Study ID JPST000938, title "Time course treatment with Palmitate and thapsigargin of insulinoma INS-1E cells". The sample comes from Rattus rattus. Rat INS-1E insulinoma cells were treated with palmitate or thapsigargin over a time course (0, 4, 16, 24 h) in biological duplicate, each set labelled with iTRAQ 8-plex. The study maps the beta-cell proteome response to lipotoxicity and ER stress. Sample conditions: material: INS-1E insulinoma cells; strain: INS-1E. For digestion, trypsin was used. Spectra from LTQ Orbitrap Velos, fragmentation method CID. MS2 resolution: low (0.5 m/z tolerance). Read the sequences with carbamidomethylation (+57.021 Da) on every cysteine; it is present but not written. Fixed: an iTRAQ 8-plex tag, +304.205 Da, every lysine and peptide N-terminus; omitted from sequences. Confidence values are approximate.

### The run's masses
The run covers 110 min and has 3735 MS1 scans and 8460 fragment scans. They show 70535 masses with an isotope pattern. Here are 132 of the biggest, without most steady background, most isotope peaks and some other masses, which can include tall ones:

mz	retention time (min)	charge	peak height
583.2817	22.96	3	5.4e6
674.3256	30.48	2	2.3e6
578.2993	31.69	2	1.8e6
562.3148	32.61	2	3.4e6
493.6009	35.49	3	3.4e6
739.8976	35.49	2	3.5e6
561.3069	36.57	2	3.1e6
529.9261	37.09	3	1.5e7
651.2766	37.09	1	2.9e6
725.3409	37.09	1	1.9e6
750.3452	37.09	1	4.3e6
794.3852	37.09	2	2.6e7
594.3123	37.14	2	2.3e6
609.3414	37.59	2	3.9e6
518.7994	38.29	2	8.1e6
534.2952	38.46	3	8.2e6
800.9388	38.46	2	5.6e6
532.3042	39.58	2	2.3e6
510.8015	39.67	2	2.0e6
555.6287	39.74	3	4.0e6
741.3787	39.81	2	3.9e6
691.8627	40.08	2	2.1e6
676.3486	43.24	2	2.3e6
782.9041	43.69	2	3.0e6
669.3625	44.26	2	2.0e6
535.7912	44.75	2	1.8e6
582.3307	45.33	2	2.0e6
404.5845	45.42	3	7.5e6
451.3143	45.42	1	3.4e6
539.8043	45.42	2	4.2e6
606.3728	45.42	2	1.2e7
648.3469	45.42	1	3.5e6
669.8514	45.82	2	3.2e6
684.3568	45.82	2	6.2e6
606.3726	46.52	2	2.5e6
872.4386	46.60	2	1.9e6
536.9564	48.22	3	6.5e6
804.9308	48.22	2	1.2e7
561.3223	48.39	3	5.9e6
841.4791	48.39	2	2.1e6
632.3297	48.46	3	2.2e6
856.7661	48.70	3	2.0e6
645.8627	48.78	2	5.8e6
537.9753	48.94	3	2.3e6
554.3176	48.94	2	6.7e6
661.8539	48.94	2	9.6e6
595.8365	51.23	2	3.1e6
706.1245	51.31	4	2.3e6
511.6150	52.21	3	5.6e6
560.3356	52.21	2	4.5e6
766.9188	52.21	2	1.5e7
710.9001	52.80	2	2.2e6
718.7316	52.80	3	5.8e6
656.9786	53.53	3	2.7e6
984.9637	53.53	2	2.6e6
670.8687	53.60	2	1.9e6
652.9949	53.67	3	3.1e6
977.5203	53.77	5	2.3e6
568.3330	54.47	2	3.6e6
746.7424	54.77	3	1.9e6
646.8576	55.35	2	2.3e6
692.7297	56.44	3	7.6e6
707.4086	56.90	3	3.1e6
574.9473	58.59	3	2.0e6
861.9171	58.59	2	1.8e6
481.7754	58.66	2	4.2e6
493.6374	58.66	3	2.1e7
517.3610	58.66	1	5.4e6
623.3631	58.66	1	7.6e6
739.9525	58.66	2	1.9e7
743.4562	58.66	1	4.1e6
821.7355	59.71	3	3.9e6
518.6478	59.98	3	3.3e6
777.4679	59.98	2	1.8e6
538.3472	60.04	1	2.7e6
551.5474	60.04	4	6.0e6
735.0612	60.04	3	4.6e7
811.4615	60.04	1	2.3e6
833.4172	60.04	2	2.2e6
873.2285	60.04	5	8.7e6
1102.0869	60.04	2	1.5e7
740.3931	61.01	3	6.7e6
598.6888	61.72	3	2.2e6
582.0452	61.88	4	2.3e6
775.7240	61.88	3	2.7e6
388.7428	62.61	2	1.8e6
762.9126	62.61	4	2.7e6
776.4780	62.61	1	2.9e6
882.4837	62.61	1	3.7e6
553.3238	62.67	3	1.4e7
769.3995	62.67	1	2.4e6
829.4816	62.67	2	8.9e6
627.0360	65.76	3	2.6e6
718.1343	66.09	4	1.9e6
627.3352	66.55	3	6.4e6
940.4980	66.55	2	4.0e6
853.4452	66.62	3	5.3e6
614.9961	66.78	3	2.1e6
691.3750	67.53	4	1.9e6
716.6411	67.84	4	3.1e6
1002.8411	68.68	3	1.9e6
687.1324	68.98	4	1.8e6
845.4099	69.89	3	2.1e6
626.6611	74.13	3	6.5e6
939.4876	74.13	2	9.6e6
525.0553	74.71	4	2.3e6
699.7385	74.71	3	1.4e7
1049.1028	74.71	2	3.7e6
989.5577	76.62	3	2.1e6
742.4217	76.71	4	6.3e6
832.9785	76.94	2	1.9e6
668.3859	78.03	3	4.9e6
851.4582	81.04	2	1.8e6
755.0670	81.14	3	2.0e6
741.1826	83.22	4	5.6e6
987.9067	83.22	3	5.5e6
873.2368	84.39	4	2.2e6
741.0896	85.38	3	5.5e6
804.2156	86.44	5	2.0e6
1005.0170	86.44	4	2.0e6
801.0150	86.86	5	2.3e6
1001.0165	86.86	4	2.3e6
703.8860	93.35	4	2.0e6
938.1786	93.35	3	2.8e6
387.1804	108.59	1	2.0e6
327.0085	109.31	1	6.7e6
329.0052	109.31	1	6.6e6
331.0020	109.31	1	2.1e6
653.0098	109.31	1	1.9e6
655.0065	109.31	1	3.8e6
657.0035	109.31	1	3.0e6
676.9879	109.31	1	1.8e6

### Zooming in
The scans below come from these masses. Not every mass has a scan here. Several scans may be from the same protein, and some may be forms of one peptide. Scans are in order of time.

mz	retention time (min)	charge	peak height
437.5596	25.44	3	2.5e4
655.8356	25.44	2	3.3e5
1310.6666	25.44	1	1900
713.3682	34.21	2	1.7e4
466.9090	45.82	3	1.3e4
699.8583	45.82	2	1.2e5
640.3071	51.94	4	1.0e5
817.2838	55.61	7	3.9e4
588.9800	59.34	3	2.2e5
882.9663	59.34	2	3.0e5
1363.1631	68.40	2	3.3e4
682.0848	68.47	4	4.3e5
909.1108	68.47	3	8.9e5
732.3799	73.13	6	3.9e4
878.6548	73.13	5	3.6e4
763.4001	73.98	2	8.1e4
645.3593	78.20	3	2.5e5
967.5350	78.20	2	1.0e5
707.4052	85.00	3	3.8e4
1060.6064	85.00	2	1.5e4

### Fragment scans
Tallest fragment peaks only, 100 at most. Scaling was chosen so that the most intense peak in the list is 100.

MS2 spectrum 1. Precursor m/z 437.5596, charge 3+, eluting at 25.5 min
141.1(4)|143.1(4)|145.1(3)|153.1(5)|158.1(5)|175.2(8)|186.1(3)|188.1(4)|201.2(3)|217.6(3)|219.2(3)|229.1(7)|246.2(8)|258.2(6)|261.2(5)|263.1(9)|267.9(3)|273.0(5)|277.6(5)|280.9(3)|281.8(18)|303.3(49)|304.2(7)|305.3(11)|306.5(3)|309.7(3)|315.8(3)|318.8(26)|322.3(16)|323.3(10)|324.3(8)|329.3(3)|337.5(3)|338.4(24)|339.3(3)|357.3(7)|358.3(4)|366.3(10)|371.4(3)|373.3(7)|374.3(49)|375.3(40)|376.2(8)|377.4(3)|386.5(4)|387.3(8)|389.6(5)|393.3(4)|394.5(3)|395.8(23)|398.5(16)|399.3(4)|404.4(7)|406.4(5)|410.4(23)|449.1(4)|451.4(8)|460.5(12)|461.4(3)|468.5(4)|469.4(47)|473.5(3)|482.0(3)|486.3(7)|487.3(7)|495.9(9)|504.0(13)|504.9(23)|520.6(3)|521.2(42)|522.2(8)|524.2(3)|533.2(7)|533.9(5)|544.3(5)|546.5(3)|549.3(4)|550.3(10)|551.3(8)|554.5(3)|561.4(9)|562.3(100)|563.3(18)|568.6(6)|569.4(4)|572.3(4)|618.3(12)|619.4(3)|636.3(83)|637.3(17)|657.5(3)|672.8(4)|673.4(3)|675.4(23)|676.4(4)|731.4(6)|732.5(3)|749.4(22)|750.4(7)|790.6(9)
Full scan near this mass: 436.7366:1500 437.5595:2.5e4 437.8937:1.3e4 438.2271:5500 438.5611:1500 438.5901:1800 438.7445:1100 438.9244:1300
Possible identities:
1. EQLDM[+15.9949]AGAR | 0.99
Source protein: Dynactin subunit 1 (Dctn1, P28023, Rattus norvegicus)
Annotated peaks: 175.2 y1, 246.2 y2, 281.8 b2++, 303.3 y3, 318.8 y6++, 338.4 b3++, 366.3 y7-H2O++, 374.3 y4, 395.8 b4++, 469.4 b5++, 495.9 b6-H2O++, 504.9 b6++, 521.2 y5, 522.2 y5 M+1, 562.3 b2, 563.3 b2 M+1, 618.3 y6-H2O, 619.4 y6-H2O M+1, 636.3 y6, 637.3 y6 M+1, 675.4 b3, 676.4 b3 M+1, 749.4 y7, 750.4 y7 M+1

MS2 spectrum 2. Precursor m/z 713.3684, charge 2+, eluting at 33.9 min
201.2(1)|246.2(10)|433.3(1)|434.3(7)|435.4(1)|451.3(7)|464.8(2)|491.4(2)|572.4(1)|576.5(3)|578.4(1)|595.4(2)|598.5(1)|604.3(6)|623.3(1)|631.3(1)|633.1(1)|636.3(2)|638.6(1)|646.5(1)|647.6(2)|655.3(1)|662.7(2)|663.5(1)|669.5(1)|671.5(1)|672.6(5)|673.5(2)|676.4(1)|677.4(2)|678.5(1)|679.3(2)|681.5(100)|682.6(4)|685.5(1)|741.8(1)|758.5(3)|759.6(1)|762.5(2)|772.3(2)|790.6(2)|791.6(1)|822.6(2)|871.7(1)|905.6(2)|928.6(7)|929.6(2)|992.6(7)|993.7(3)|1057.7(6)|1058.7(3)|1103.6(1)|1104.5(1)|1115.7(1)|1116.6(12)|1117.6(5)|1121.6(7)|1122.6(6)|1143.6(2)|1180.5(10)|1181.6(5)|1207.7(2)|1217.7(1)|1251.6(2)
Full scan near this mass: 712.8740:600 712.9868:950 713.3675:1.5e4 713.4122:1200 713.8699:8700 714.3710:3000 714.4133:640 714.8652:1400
Possible identities:
1. EGLSVM[+15.9949]QDAR | 0.75
2. none of these | 0.25
Source protein: KIAA1671 homolog (Kiaa1671, A0A0G2JZ88, Rattus norvegicus), if the peptide is right
Annotated peaks: 246.2 y2, 434.3 b1, 435.4 b1 M+1, 491.4 b2, 576.5 a3, 604.3 b3, 636.3 y5, 992.6 y9, 993.7 y9 M+1, 1180.5 b8, 1181.6 b8 M+1

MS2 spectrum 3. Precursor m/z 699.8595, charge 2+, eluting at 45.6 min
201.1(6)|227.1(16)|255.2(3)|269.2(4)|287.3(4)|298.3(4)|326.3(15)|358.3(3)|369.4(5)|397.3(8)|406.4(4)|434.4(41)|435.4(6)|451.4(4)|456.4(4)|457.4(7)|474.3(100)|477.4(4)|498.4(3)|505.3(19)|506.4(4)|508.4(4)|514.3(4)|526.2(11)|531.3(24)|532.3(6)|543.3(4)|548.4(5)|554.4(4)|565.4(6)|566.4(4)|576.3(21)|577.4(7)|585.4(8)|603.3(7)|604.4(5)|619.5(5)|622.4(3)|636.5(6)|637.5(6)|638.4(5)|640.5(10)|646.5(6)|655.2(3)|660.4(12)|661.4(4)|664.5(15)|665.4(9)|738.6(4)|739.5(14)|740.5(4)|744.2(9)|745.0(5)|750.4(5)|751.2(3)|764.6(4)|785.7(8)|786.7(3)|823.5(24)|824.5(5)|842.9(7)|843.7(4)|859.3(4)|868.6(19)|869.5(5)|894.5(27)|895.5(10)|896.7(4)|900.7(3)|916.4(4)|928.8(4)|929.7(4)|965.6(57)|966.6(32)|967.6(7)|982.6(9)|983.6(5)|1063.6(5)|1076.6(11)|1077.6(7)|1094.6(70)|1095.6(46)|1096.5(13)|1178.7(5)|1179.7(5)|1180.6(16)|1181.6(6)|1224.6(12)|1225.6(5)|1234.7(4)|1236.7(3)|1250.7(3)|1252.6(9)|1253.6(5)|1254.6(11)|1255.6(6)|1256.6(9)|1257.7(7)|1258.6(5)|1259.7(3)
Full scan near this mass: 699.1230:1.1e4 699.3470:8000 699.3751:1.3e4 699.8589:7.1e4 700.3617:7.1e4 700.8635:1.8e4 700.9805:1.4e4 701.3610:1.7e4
Possible identities:
1. EAAYENLER | 0.99
Source protein: Melanoma inhibitory activity protein 2 (Mia2, A0A8I5ZSK4, Rattus norvegicus)
Annotated peaks: 287.3 y2-NH3, 406.4 a1, 434.4 b1, 435.4 b1 M+1, 474.3 y8-H2O++, 477.4 a2, 505.3 b2, 506.4 b2 M+1, 531.3 y4, 532.3 y4 M+1, 548.4 a3, 576.3 b3, 577.4 b3 M+1, 660.4 y5, 661.4 y5 M+1, 739.5 b4, 740.5 b4 M+1, 823.5 y6, 824.5 y6 M+1, 868.6 b5, 869.5 b5 M+1, 894.5 y7, 895.5 y7 M+1, 965.6 y8, 966.6 y8 M+1, 982.6 b6, 983.6 b6 M+1, 1224.6 b8, 1225.6 b8 M+1

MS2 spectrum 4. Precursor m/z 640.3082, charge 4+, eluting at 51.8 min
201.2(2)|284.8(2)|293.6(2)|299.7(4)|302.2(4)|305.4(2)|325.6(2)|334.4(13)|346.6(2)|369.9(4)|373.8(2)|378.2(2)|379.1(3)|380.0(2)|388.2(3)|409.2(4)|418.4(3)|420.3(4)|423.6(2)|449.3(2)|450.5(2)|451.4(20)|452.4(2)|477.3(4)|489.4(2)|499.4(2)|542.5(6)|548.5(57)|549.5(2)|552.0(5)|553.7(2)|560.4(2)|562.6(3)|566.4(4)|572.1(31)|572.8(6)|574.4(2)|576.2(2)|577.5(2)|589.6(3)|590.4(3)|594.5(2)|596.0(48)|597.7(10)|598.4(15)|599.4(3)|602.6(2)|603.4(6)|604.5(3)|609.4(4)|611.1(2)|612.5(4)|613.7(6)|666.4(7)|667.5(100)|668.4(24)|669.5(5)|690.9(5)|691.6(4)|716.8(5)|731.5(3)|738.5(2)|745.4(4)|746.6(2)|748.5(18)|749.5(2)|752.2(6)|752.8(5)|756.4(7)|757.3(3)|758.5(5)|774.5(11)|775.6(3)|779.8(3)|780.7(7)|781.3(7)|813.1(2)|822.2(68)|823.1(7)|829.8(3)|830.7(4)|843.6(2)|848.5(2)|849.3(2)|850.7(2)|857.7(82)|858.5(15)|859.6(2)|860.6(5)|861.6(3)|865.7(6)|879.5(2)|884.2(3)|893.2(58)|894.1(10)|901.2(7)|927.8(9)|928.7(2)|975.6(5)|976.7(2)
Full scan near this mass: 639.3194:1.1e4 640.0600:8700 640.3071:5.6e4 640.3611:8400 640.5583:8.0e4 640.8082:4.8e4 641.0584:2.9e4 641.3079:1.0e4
Possible identities: unknown

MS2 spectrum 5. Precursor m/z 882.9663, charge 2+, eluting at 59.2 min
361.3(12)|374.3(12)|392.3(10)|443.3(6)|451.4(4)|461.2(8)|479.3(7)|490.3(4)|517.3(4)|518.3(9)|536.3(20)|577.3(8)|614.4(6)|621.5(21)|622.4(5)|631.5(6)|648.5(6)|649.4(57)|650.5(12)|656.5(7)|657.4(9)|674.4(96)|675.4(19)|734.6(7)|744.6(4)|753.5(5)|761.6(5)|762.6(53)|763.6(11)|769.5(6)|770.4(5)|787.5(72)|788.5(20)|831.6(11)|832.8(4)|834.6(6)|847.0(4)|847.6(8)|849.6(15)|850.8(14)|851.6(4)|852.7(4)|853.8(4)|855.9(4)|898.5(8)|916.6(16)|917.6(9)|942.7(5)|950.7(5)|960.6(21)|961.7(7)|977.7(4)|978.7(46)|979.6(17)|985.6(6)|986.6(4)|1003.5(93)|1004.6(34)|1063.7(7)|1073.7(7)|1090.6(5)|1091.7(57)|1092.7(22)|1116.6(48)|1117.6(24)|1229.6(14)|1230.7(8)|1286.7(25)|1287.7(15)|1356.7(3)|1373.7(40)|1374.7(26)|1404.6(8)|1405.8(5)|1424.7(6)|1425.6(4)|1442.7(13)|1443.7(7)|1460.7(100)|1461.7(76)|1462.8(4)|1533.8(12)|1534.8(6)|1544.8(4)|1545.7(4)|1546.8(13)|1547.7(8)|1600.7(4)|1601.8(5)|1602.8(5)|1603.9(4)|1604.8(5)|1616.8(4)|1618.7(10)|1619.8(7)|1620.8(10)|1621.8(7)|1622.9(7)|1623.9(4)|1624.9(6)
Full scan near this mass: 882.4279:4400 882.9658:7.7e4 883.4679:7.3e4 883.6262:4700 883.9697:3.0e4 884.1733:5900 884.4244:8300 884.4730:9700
Possible identities:
1. SSGLISELPSEEGR | 0.99
Source protein: Capping protein regulator and myosin 1 linker 1 (Carmil1, A0A8I6A2B1, Rattus norvegicus)
Annotated peaks: 361.3 y3, 392.3 b1, 451.4 a2, 461.2 b2-H2O, 479.3 b2, 490.3 y4, 518.3 b3-H2O, 536.3 b3, 577.3 y5, 621.5 a4, 631.5 b4-H2O, 649.4 b4, 650.5 b4 M+1, 656.5 y6-H2O, 657.4 y6-NH3, 674.4 y6, 675.4 y6 M+1, 734.6 a5, 744.6 b5-H2O, 762.6 b5, 763.6 b5 M+1, 769.5 y7-H2O, 787.5 y7, 788.5 y7 M+1, 831.6 b6-H2O, 832.8 b6-H2O M+1, 849.6 b6, 898.5 y8-H2O, 916.6 y8, 917.6 y8 M+1, 960.6 b7-H2O, 961.7 b7-H2O M+1, 978.7 b7, 979.6 b7 M+1, 985.6 y9-H2O, 1003.5 y9, 1004.6 y9 M+1, 1063.7 a8, 1073.7 b8-H2O, 1091.7 b8, 1092.7 b8 M+1, 1116.6 y10, 1117.6 y10 M+1, 1229.6 y11, 1230.7 y11 M+1, 1286.7 y12, 1287.7 y12 M+1, 1356.7 y13-NH3, 1373.7 y13, 1374.7 y13 M+1, 1533.8 b12, 1534.8 b12 M+1

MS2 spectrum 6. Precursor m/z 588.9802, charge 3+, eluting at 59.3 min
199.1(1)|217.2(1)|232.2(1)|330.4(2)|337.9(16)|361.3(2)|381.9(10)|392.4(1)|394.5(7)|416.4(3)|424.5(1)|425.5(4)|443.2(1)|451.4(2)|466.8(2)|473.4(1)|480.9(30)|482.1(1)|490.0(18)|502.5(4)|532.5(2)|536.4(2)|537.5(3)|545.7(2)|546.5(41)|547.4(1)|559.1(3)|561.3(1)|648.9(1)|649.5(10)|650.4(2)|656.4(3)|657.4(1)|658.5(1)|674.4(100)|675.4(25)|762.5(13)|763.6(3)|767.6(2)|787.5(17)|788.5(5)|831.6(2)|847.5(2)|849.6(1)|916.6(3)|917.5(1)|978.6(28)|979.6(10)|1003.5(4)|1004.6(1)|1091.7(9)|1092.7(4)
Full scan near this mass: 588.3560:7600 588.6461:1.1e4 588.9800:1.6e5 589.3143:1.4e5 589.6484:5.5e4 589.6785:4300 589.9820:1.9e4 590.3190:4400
Same neutral mass as scan 5, at another charge and at about the same time. Recurring here: scan 5's b5, b7, b8, y3, y6, y7, y8 and y9.
Possible identities:
1. SSGLISELPSEEGR | 0.99
Source protein: Capping protein regulator and myosin 1 linker 1 (Carmil1, A0A8I6A2B1, Rattus norvegicus)
Annotated peaks: 337.9 y6++, 361.3 y3, 381.9 b5++, 394.5 y7++, 425.5 b6++, 480.9 b7-H2O++, 490.0 b7++, 502.5 y9++, 536.4 b3, 537.5 b8-H2O++, 546.5 b8++, 559.1 y10++, 649.5 b4, 650.4 b4 M+1, 656.4 y6-H2O, 657.4 y6-H2O M+1, 674.4 y6, 675.4 y6 M+1, 762.5 b5, 763.6 b5 M+1, 787.5 y7, 788.5 y7 M+1, 831.6 b6-H2O, 916.6 y8, 917.5 y8 M+1, 978.6 b7, 979.6 b7 M+1, 1003.5 y9, 1004.6 y9 M+1, 1091.7 b8, 1092.7 b8 M+1

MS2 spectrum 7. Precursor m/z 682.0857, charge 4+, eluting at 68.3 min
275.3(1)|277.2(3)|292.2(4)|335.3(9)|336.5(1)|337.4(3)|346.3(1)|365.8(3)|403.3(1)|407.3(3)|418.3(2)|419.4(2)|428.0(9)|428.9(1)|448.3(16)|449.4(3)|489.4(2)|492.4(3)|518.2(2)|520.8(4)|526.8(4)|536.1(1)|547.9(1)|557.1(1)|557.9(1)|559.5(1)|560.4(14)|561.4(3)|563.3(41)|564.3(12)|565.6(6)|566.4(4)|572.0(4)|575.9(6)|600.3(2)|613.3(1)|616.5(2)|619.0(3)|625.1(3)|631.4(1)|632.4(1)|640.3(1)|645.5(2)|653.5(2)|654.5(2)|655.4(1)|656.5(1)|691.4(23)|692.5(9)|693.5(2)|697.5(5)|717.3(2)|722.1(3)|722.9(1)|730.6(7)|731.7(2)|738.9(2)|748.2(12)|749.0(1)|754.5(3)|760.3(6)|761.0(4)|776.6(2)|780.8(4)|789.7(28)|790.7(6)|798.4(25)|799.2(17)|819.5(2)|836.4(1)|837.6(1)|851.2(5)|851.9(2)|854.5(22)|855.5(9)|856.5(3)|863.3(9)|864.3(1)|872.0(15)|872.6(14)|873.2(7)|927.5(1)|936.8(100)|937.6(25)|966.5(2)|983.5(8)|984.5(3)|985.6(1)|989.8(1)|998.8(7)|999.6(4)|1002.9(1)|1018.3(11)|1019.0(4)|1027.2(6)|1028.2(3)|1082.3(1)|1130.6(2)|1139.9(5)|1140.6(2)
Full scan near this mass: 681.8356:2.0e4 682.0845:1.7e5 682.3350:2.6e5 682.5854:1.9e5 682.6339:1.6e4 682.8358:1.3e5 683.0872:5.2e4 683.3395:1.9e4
Possible identities:
1. LAALGPEGAHGDTTFEYQDLCR | 0.99
Source protein: Receptor-type tyrosine-protein phosphatase-like N (Ptprn, Q63259, Rattus norvegicus)
Annotated peaks: 335.3 y2, 428.0 y6++, 448.3 y3, 449.4 y3 M+1, 489.4 b2, 492.4 y7++, 560.4 b3, 561.4 b3 M+1, 563.3 y4, 564.3 y4 M+1, 691.4 y5, 692.5 y5 M+1, 697.5 b12++, 730.6 b5, 731.7 b5 M+1, 748.2 b13++, 789.7 b14-H2O++, 798.4 b14++, 854.5 y6, 855.5 y6 M+1, 863.3 b15-H2O++, 872.0 b15++, 936.8 b16++, 983.5 y7, 984.5 y7 M+1, 1018.3 b17++, 1027.2 y18++

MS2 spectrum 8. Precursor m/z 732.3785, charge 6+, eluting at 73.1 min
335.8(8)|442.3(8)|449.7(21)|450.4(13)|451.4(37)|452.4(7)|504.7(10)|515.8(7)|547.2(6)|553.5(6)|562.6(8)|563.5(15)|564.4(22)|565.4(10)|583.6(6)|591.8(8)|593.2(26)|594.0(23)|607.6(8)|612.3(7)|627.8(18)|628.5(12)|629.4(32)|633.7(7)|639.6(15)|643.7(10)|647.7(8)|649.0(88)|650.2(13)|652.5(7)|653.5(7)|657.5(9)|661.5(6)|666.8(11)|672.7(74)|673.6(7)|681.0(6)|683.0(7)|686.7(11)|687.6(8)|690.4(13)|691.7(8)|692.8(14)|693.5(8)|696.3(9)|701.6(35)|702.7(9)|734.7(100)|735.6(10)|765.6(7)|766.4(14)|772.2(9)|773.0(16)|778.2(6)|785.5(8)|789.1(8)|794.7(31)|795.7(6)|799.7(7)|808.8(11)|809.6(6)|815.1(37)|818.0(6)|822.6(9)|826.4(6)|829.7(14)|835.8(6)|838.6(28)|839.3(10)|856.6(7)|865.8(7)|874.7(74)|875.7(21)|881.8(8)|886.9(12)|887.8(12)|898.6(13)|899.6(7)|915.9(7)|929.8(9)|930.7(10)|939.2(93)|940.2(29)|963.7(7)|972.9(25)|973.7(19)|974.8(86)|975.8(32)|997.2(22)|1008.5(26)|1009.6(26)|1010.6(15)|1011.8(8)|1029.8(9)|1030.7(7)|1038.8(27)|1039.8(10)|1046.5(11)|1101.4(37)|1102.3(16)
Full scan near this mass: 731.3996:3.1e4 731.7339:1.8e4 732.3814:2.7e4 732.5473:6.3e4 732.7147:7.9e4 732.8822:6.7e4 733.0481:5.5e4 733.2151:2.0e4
Possible identities:
1. HIDIDPNNAHILDGNAADLQAECDAFEEKIK | 0.99
Source protein: Glucosamine-6-phosphate isomerase (Gnpda2, F7FL82, Rattus norvegicus)
Annotated peaks: 442.3 b1, 451.4 y1, 452.4 y1 M+1, 563.5 y4++, 564.4 y2, 565.4 y2 M+1, 649.0 b15+++, 652.5 b3-H2O, 672.7 b16+++, 701.6 y6++, 734.7 b18+++, 765.6 b4-H2O, 773.0 b11++, 794.7 y8++, 815.1 b20+++, 829.7 b12++, 874.7 y9++, 898.6 b5, 899.6 b5 M+1, 939.2 y10++, 972.9 b15++, 974.8 y11++, 1038.8 y12++, 1101.4 b18++

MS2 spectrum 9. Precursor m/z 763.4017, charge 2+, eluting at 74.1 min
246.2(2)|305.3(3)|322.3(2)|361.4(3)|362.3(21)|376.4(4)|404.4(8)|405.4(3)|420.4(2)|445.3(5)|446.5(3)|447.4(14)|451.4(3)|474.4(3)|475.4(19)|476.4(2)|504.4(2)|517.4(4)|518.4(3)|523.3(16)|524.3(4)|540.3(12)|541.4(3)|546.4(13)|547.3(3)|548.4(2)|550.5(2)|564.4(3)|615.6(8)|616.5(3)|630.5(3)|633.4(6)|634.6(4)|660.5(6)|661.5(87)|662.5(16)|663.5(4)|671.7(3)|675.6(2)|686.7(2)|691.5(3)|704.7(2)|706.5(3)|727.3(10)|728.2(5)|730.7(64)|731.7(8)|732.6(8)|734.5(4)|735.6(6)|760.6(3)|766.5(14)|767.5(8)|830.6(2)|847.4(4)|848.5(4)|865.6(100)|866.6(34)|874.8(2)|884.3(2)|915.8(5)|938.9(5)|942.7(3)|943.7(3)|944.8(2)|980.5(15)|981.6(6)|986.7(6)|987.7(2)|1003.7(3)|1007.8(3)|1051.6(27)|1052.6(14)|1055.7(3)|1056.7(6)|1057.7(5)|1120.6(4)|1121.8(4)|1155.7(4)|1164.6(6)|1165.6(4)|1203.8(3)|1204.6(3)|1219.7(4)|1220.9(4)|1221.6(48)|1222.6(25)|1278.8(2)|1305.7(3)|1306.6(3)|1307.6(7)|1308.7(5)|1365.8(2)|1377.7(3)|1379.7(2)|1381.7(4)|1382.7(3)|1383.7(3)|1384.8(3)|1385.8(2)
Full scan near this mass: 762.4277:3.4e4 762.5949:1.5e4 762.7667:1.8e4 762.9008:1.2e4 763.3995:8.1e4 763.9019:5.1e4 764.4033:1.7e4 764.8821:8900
Possible identities:
1. GIADVPEW[+31.9898]FR | 0.90
Source protein: Acetoacetyl-CoA synthetase (Aacs, Q9JMI1, Rattus norvegicus)
Annotated peaks: 305.3 y2-NH3, 322.3 y2, 362.3 b1, 447.4 a2, 475.4 b2, 476.4 b2 M+1, 523.3 y3-NH3, 524.3 y3-NH3 M+1, 540.3 y3, 541.4 y3 M+1, 546.4 b3, 547.3 b3 M+1, 633.4 a4, 661.5 b4, 662.5 b4 M+1, 760.6 b5, 766.5 y5, 767.5 y5 M+1, 865.6 y6, 866.6 y6 M+1, 980.5 y7, 981.6 y7 M+1, 986.7 b7, 987.7 b7 M+1, 1051.6 y8, 1052.6 y8 M+1, 1164.6 y9, 1165.6 y9 M+1, 1204.6 b8

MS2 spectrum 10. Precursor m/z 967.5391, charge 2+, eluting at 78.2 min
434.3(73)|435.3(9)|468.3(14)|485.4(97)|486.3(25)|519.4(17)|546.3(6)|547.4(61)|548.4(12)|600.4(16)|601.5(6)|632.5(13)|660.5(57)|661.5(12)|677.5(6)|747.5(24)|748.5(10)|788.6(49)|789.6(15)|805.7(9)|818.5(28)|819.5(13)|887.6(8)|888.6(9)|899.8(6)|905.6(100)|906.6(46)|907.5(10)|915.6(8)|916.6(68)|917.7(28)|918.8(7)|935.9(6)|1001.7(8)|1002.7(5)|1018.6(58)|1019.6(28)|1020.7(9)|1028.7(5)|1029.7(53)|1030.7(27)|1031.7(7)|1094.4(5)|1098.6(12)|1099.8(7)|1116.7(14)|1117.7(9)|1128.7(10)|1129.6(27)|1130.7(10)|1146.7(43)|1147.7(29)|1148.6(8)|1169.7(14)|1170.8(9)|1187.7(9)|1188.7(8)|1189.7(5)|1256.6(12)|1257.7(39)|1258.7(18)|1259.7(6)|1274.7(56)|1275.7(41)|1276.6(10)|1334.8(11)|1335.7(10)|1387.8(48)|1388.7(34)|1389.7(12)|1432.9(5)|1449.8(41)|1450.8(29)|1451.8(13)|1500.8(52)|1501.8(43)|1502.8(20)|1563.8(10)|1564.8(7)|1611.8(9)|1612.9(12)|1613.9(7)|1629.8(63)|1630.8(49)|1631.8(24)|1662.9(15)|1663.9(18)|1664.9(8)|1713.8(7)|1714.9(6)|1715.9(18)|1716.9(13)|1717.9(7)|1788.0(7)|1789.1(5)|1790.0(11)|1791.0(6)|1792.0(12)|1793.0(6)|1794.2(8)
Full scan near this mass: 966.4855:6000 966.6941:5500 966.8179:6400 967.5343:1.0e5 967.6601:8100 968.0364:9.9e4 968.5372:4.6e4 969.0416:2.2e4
Possible identities:
1. ELLQQISAFDNVPR | 0.99
Source protein: Cell growth-regulating nucleolar protein (Lyar, Q6AYK5, Rattus norvegicus)
Annotated peaks: 434.3 b1, 435.3 b1 M+1, 468.3 y4-NH3, 485.4 y4, 486.3 y4 M+1, 519.4 a2, 547.4 b2, 548.4 b2 M+1, 600.4 y5, 601.5 y5 M+1, 632.5 a3, 660.5 b3, 661.5 b3 M+1, 747.5 y6, 748.5 y6 M+1, 788.6 b4, 789.6 b4 M+1, 818.5 y7, 819.5 y7 M+1, 887.6 y8-H2O, 888.6 a5, 899.8 b5-NH3, 905.6 y8, 906.6 y8 M+1, 916.6 b5, 917.7 b5 M+1, 1001.7 a6, 1018.6 y9, 1019.6 y9 M+1, 1029.7 b6, 1030.7 b6 M+1, 1116.7 b7, 1117.7 b7 M+1, 1128.7 y10-H2O, 1129.6 y10-NH3, 1130.7 y10-NH3 M+1, 1146.7 y10, 1147.7 y10 M+1, 1169.7 b8-H2O, 1170.8 b8-H2O M+1, 1187.7 b8, 1274.7 y11, 1275.7 y11 M+1, 1334.8 b9, 1335.7 b9 M+1, 1387.8 y12, 1388.7 y12 M+1, 1432.9 b10-NH3, 1449.8 b10, 1450.8 b10 M+1, 1500.8 y13, 1501.8 y13 M+1, 1563.8 b11, 1564.8 b11 M+1, 1662.9 b12, 1663.9 b12 M+1

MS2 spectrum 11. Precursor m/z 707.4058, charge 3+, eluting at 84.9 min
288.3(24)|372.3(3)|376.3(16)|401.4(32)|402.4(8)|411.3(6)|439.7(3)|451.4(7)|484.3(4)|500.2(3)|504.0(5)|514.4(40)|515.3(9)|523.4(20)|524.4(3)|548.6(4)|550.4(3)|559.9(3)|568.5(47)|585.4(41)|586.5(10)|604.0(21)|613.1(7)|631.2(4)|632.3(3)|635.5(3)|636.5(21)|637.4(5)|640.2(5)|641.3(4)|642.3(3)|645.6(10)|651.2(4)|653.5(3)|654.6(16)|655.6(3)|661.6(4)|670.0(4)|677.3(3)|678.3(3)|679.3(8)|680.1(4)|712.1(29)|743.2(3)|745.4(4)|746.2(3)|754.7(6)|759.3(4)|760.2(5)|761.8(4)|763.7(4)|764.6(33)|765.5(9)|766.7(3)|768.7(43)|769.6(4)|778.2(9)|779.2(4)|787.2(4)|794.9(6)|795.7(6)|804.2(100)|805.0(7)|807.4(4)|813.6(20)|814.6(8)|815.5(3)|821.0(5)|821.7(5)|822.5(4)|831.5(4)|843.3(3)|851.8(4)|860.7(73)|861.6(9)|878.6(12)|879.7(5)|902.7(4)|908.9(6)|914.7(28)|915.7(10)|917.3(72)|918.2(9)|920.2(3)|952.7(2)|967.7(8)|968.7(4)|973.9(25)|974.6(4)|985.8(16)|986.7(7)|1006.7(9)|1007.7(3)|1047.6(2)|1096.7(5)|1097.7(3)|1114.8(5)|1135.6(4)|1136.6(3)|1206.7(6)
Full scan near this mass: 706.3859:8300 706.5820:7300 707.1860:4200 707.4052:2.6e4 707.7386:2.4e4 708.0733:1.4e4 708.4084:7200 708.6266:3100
Possible identities:
1. AFLQGGQEATDIALLLR | 0.99
Source protein: Dynactin subunit 1 (Dctn1, P28023, Rattus norvegicus)
Annotated peaks: 288.3 y2, 376.3 b1, 401.4 y3, 402.4 y3 M+1, 514.4 y4, 515.3 y4 M+1, 523.4 b2, 524.4 b2 M+1, 568.5 b8++, 585.4 y5, 586.5 y5 M+1, 604.0 b9++, 636.5 b3, 637.4 b3 M+1, 645.6 b10-H2O++, 654.6 b10++, 679.3 y13++, 712.1 b11++, 764.6 b4, 765.5 b4 M+1, 768.7 b12++, 804.2 b13++, 813.6 y7, 814.6 y7 M+1, 860.7 b14++, 878.6 b6, 879.7 b6 M+1, 914.7 y8, 915.7 y8 M+1, 917.3 b15++, 973.9 b16++, 985.8 y9, 986.7 y9 M+1, 1006.7 b7, 1007.7 b7 M+1, 1114.8 y10, 1135.6 b8, 1136.6 b8 M+1, 1206.7 b9

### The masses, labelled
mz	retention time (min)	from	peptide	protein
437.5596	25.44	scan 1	EQLDM[+15.9949]AGAR	Dctn1
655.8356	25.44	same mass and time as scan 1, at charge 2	EQLDM[+15.9949]AGAR	Dctn1
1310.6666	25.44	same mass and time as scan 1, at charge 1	EQLDM[+15.9949]AGAR	Dctn1
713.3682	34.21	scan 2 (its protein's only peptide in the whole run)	EGLSVM[+15.9949]QDAR (uncertain)	KIAA1671 homolog (A0A0G2JZ88), if the peptide is right (rests on one peptide)
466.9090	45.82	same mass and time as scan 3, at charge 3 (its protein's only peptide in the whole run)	EAAYENLER	Mia2 (rests on one peptide)
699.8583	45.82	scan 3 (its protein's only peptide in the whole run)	EAAYENLER	Mia2 (rests on one peptide)
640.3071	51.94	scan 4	not assigned	-
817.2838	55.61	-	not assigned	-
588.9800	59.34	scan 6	SSGLISELPSEEGR	Carmil1
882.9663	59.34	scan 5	SSGLISELPSEEGR	Carmil1
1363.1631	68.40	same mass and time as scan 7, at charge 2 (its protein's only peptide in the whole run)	LAALGPEGAHGDTTFEYQDLCR	Ptprn (rests on one peptide)
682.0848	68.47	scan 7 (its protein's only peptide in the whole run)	LAALGPEGAHGDTTFEYQDLCR	Ptprn (rests on one peptide)
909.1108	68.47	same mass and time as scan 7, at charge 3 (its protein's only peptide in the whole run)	LAALGPEGAHGDTTFEYQDLCR	Ptprn (rests on one peptide)
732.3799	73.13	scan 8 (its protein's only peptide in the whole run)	HIDIDPNNAHILDGNAADLQAECDAFEEKIK	Gnpda2 (rests on one peptide)
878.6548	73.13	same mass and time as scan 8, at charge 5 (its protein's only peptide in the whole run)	HIDIDPNNAHILDGNAADLQAECDAFEEKIK	Gnpda2 (rests on one peptide)
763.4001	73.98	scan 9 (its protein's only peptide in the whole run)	GIADVPEW[+31.9898]FR	Aacs (rests on one peptide)
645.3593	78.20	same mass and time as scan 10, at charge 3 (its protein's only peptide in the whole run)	ELLQQISAFDNVPR	Lyar (rests on one peptide)
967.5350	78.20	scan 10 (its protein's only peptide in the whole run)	ELLQQISAFDNVPR	Lyar (rests on one peptide)
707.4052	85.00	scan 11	AFLQGGQEATDIALLLR	Dctn1
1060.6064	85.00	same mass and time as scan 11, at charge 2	AFLQGGQEATDIALLLR	Dctn1

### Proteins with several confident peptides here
- Scans 1 and 11: 2 peptides of Dynactin subunit 1 (Dctn1, P28023, Rattus norvegicus). These scans cover residues 486-494 and 768-784 of its 1280 residues.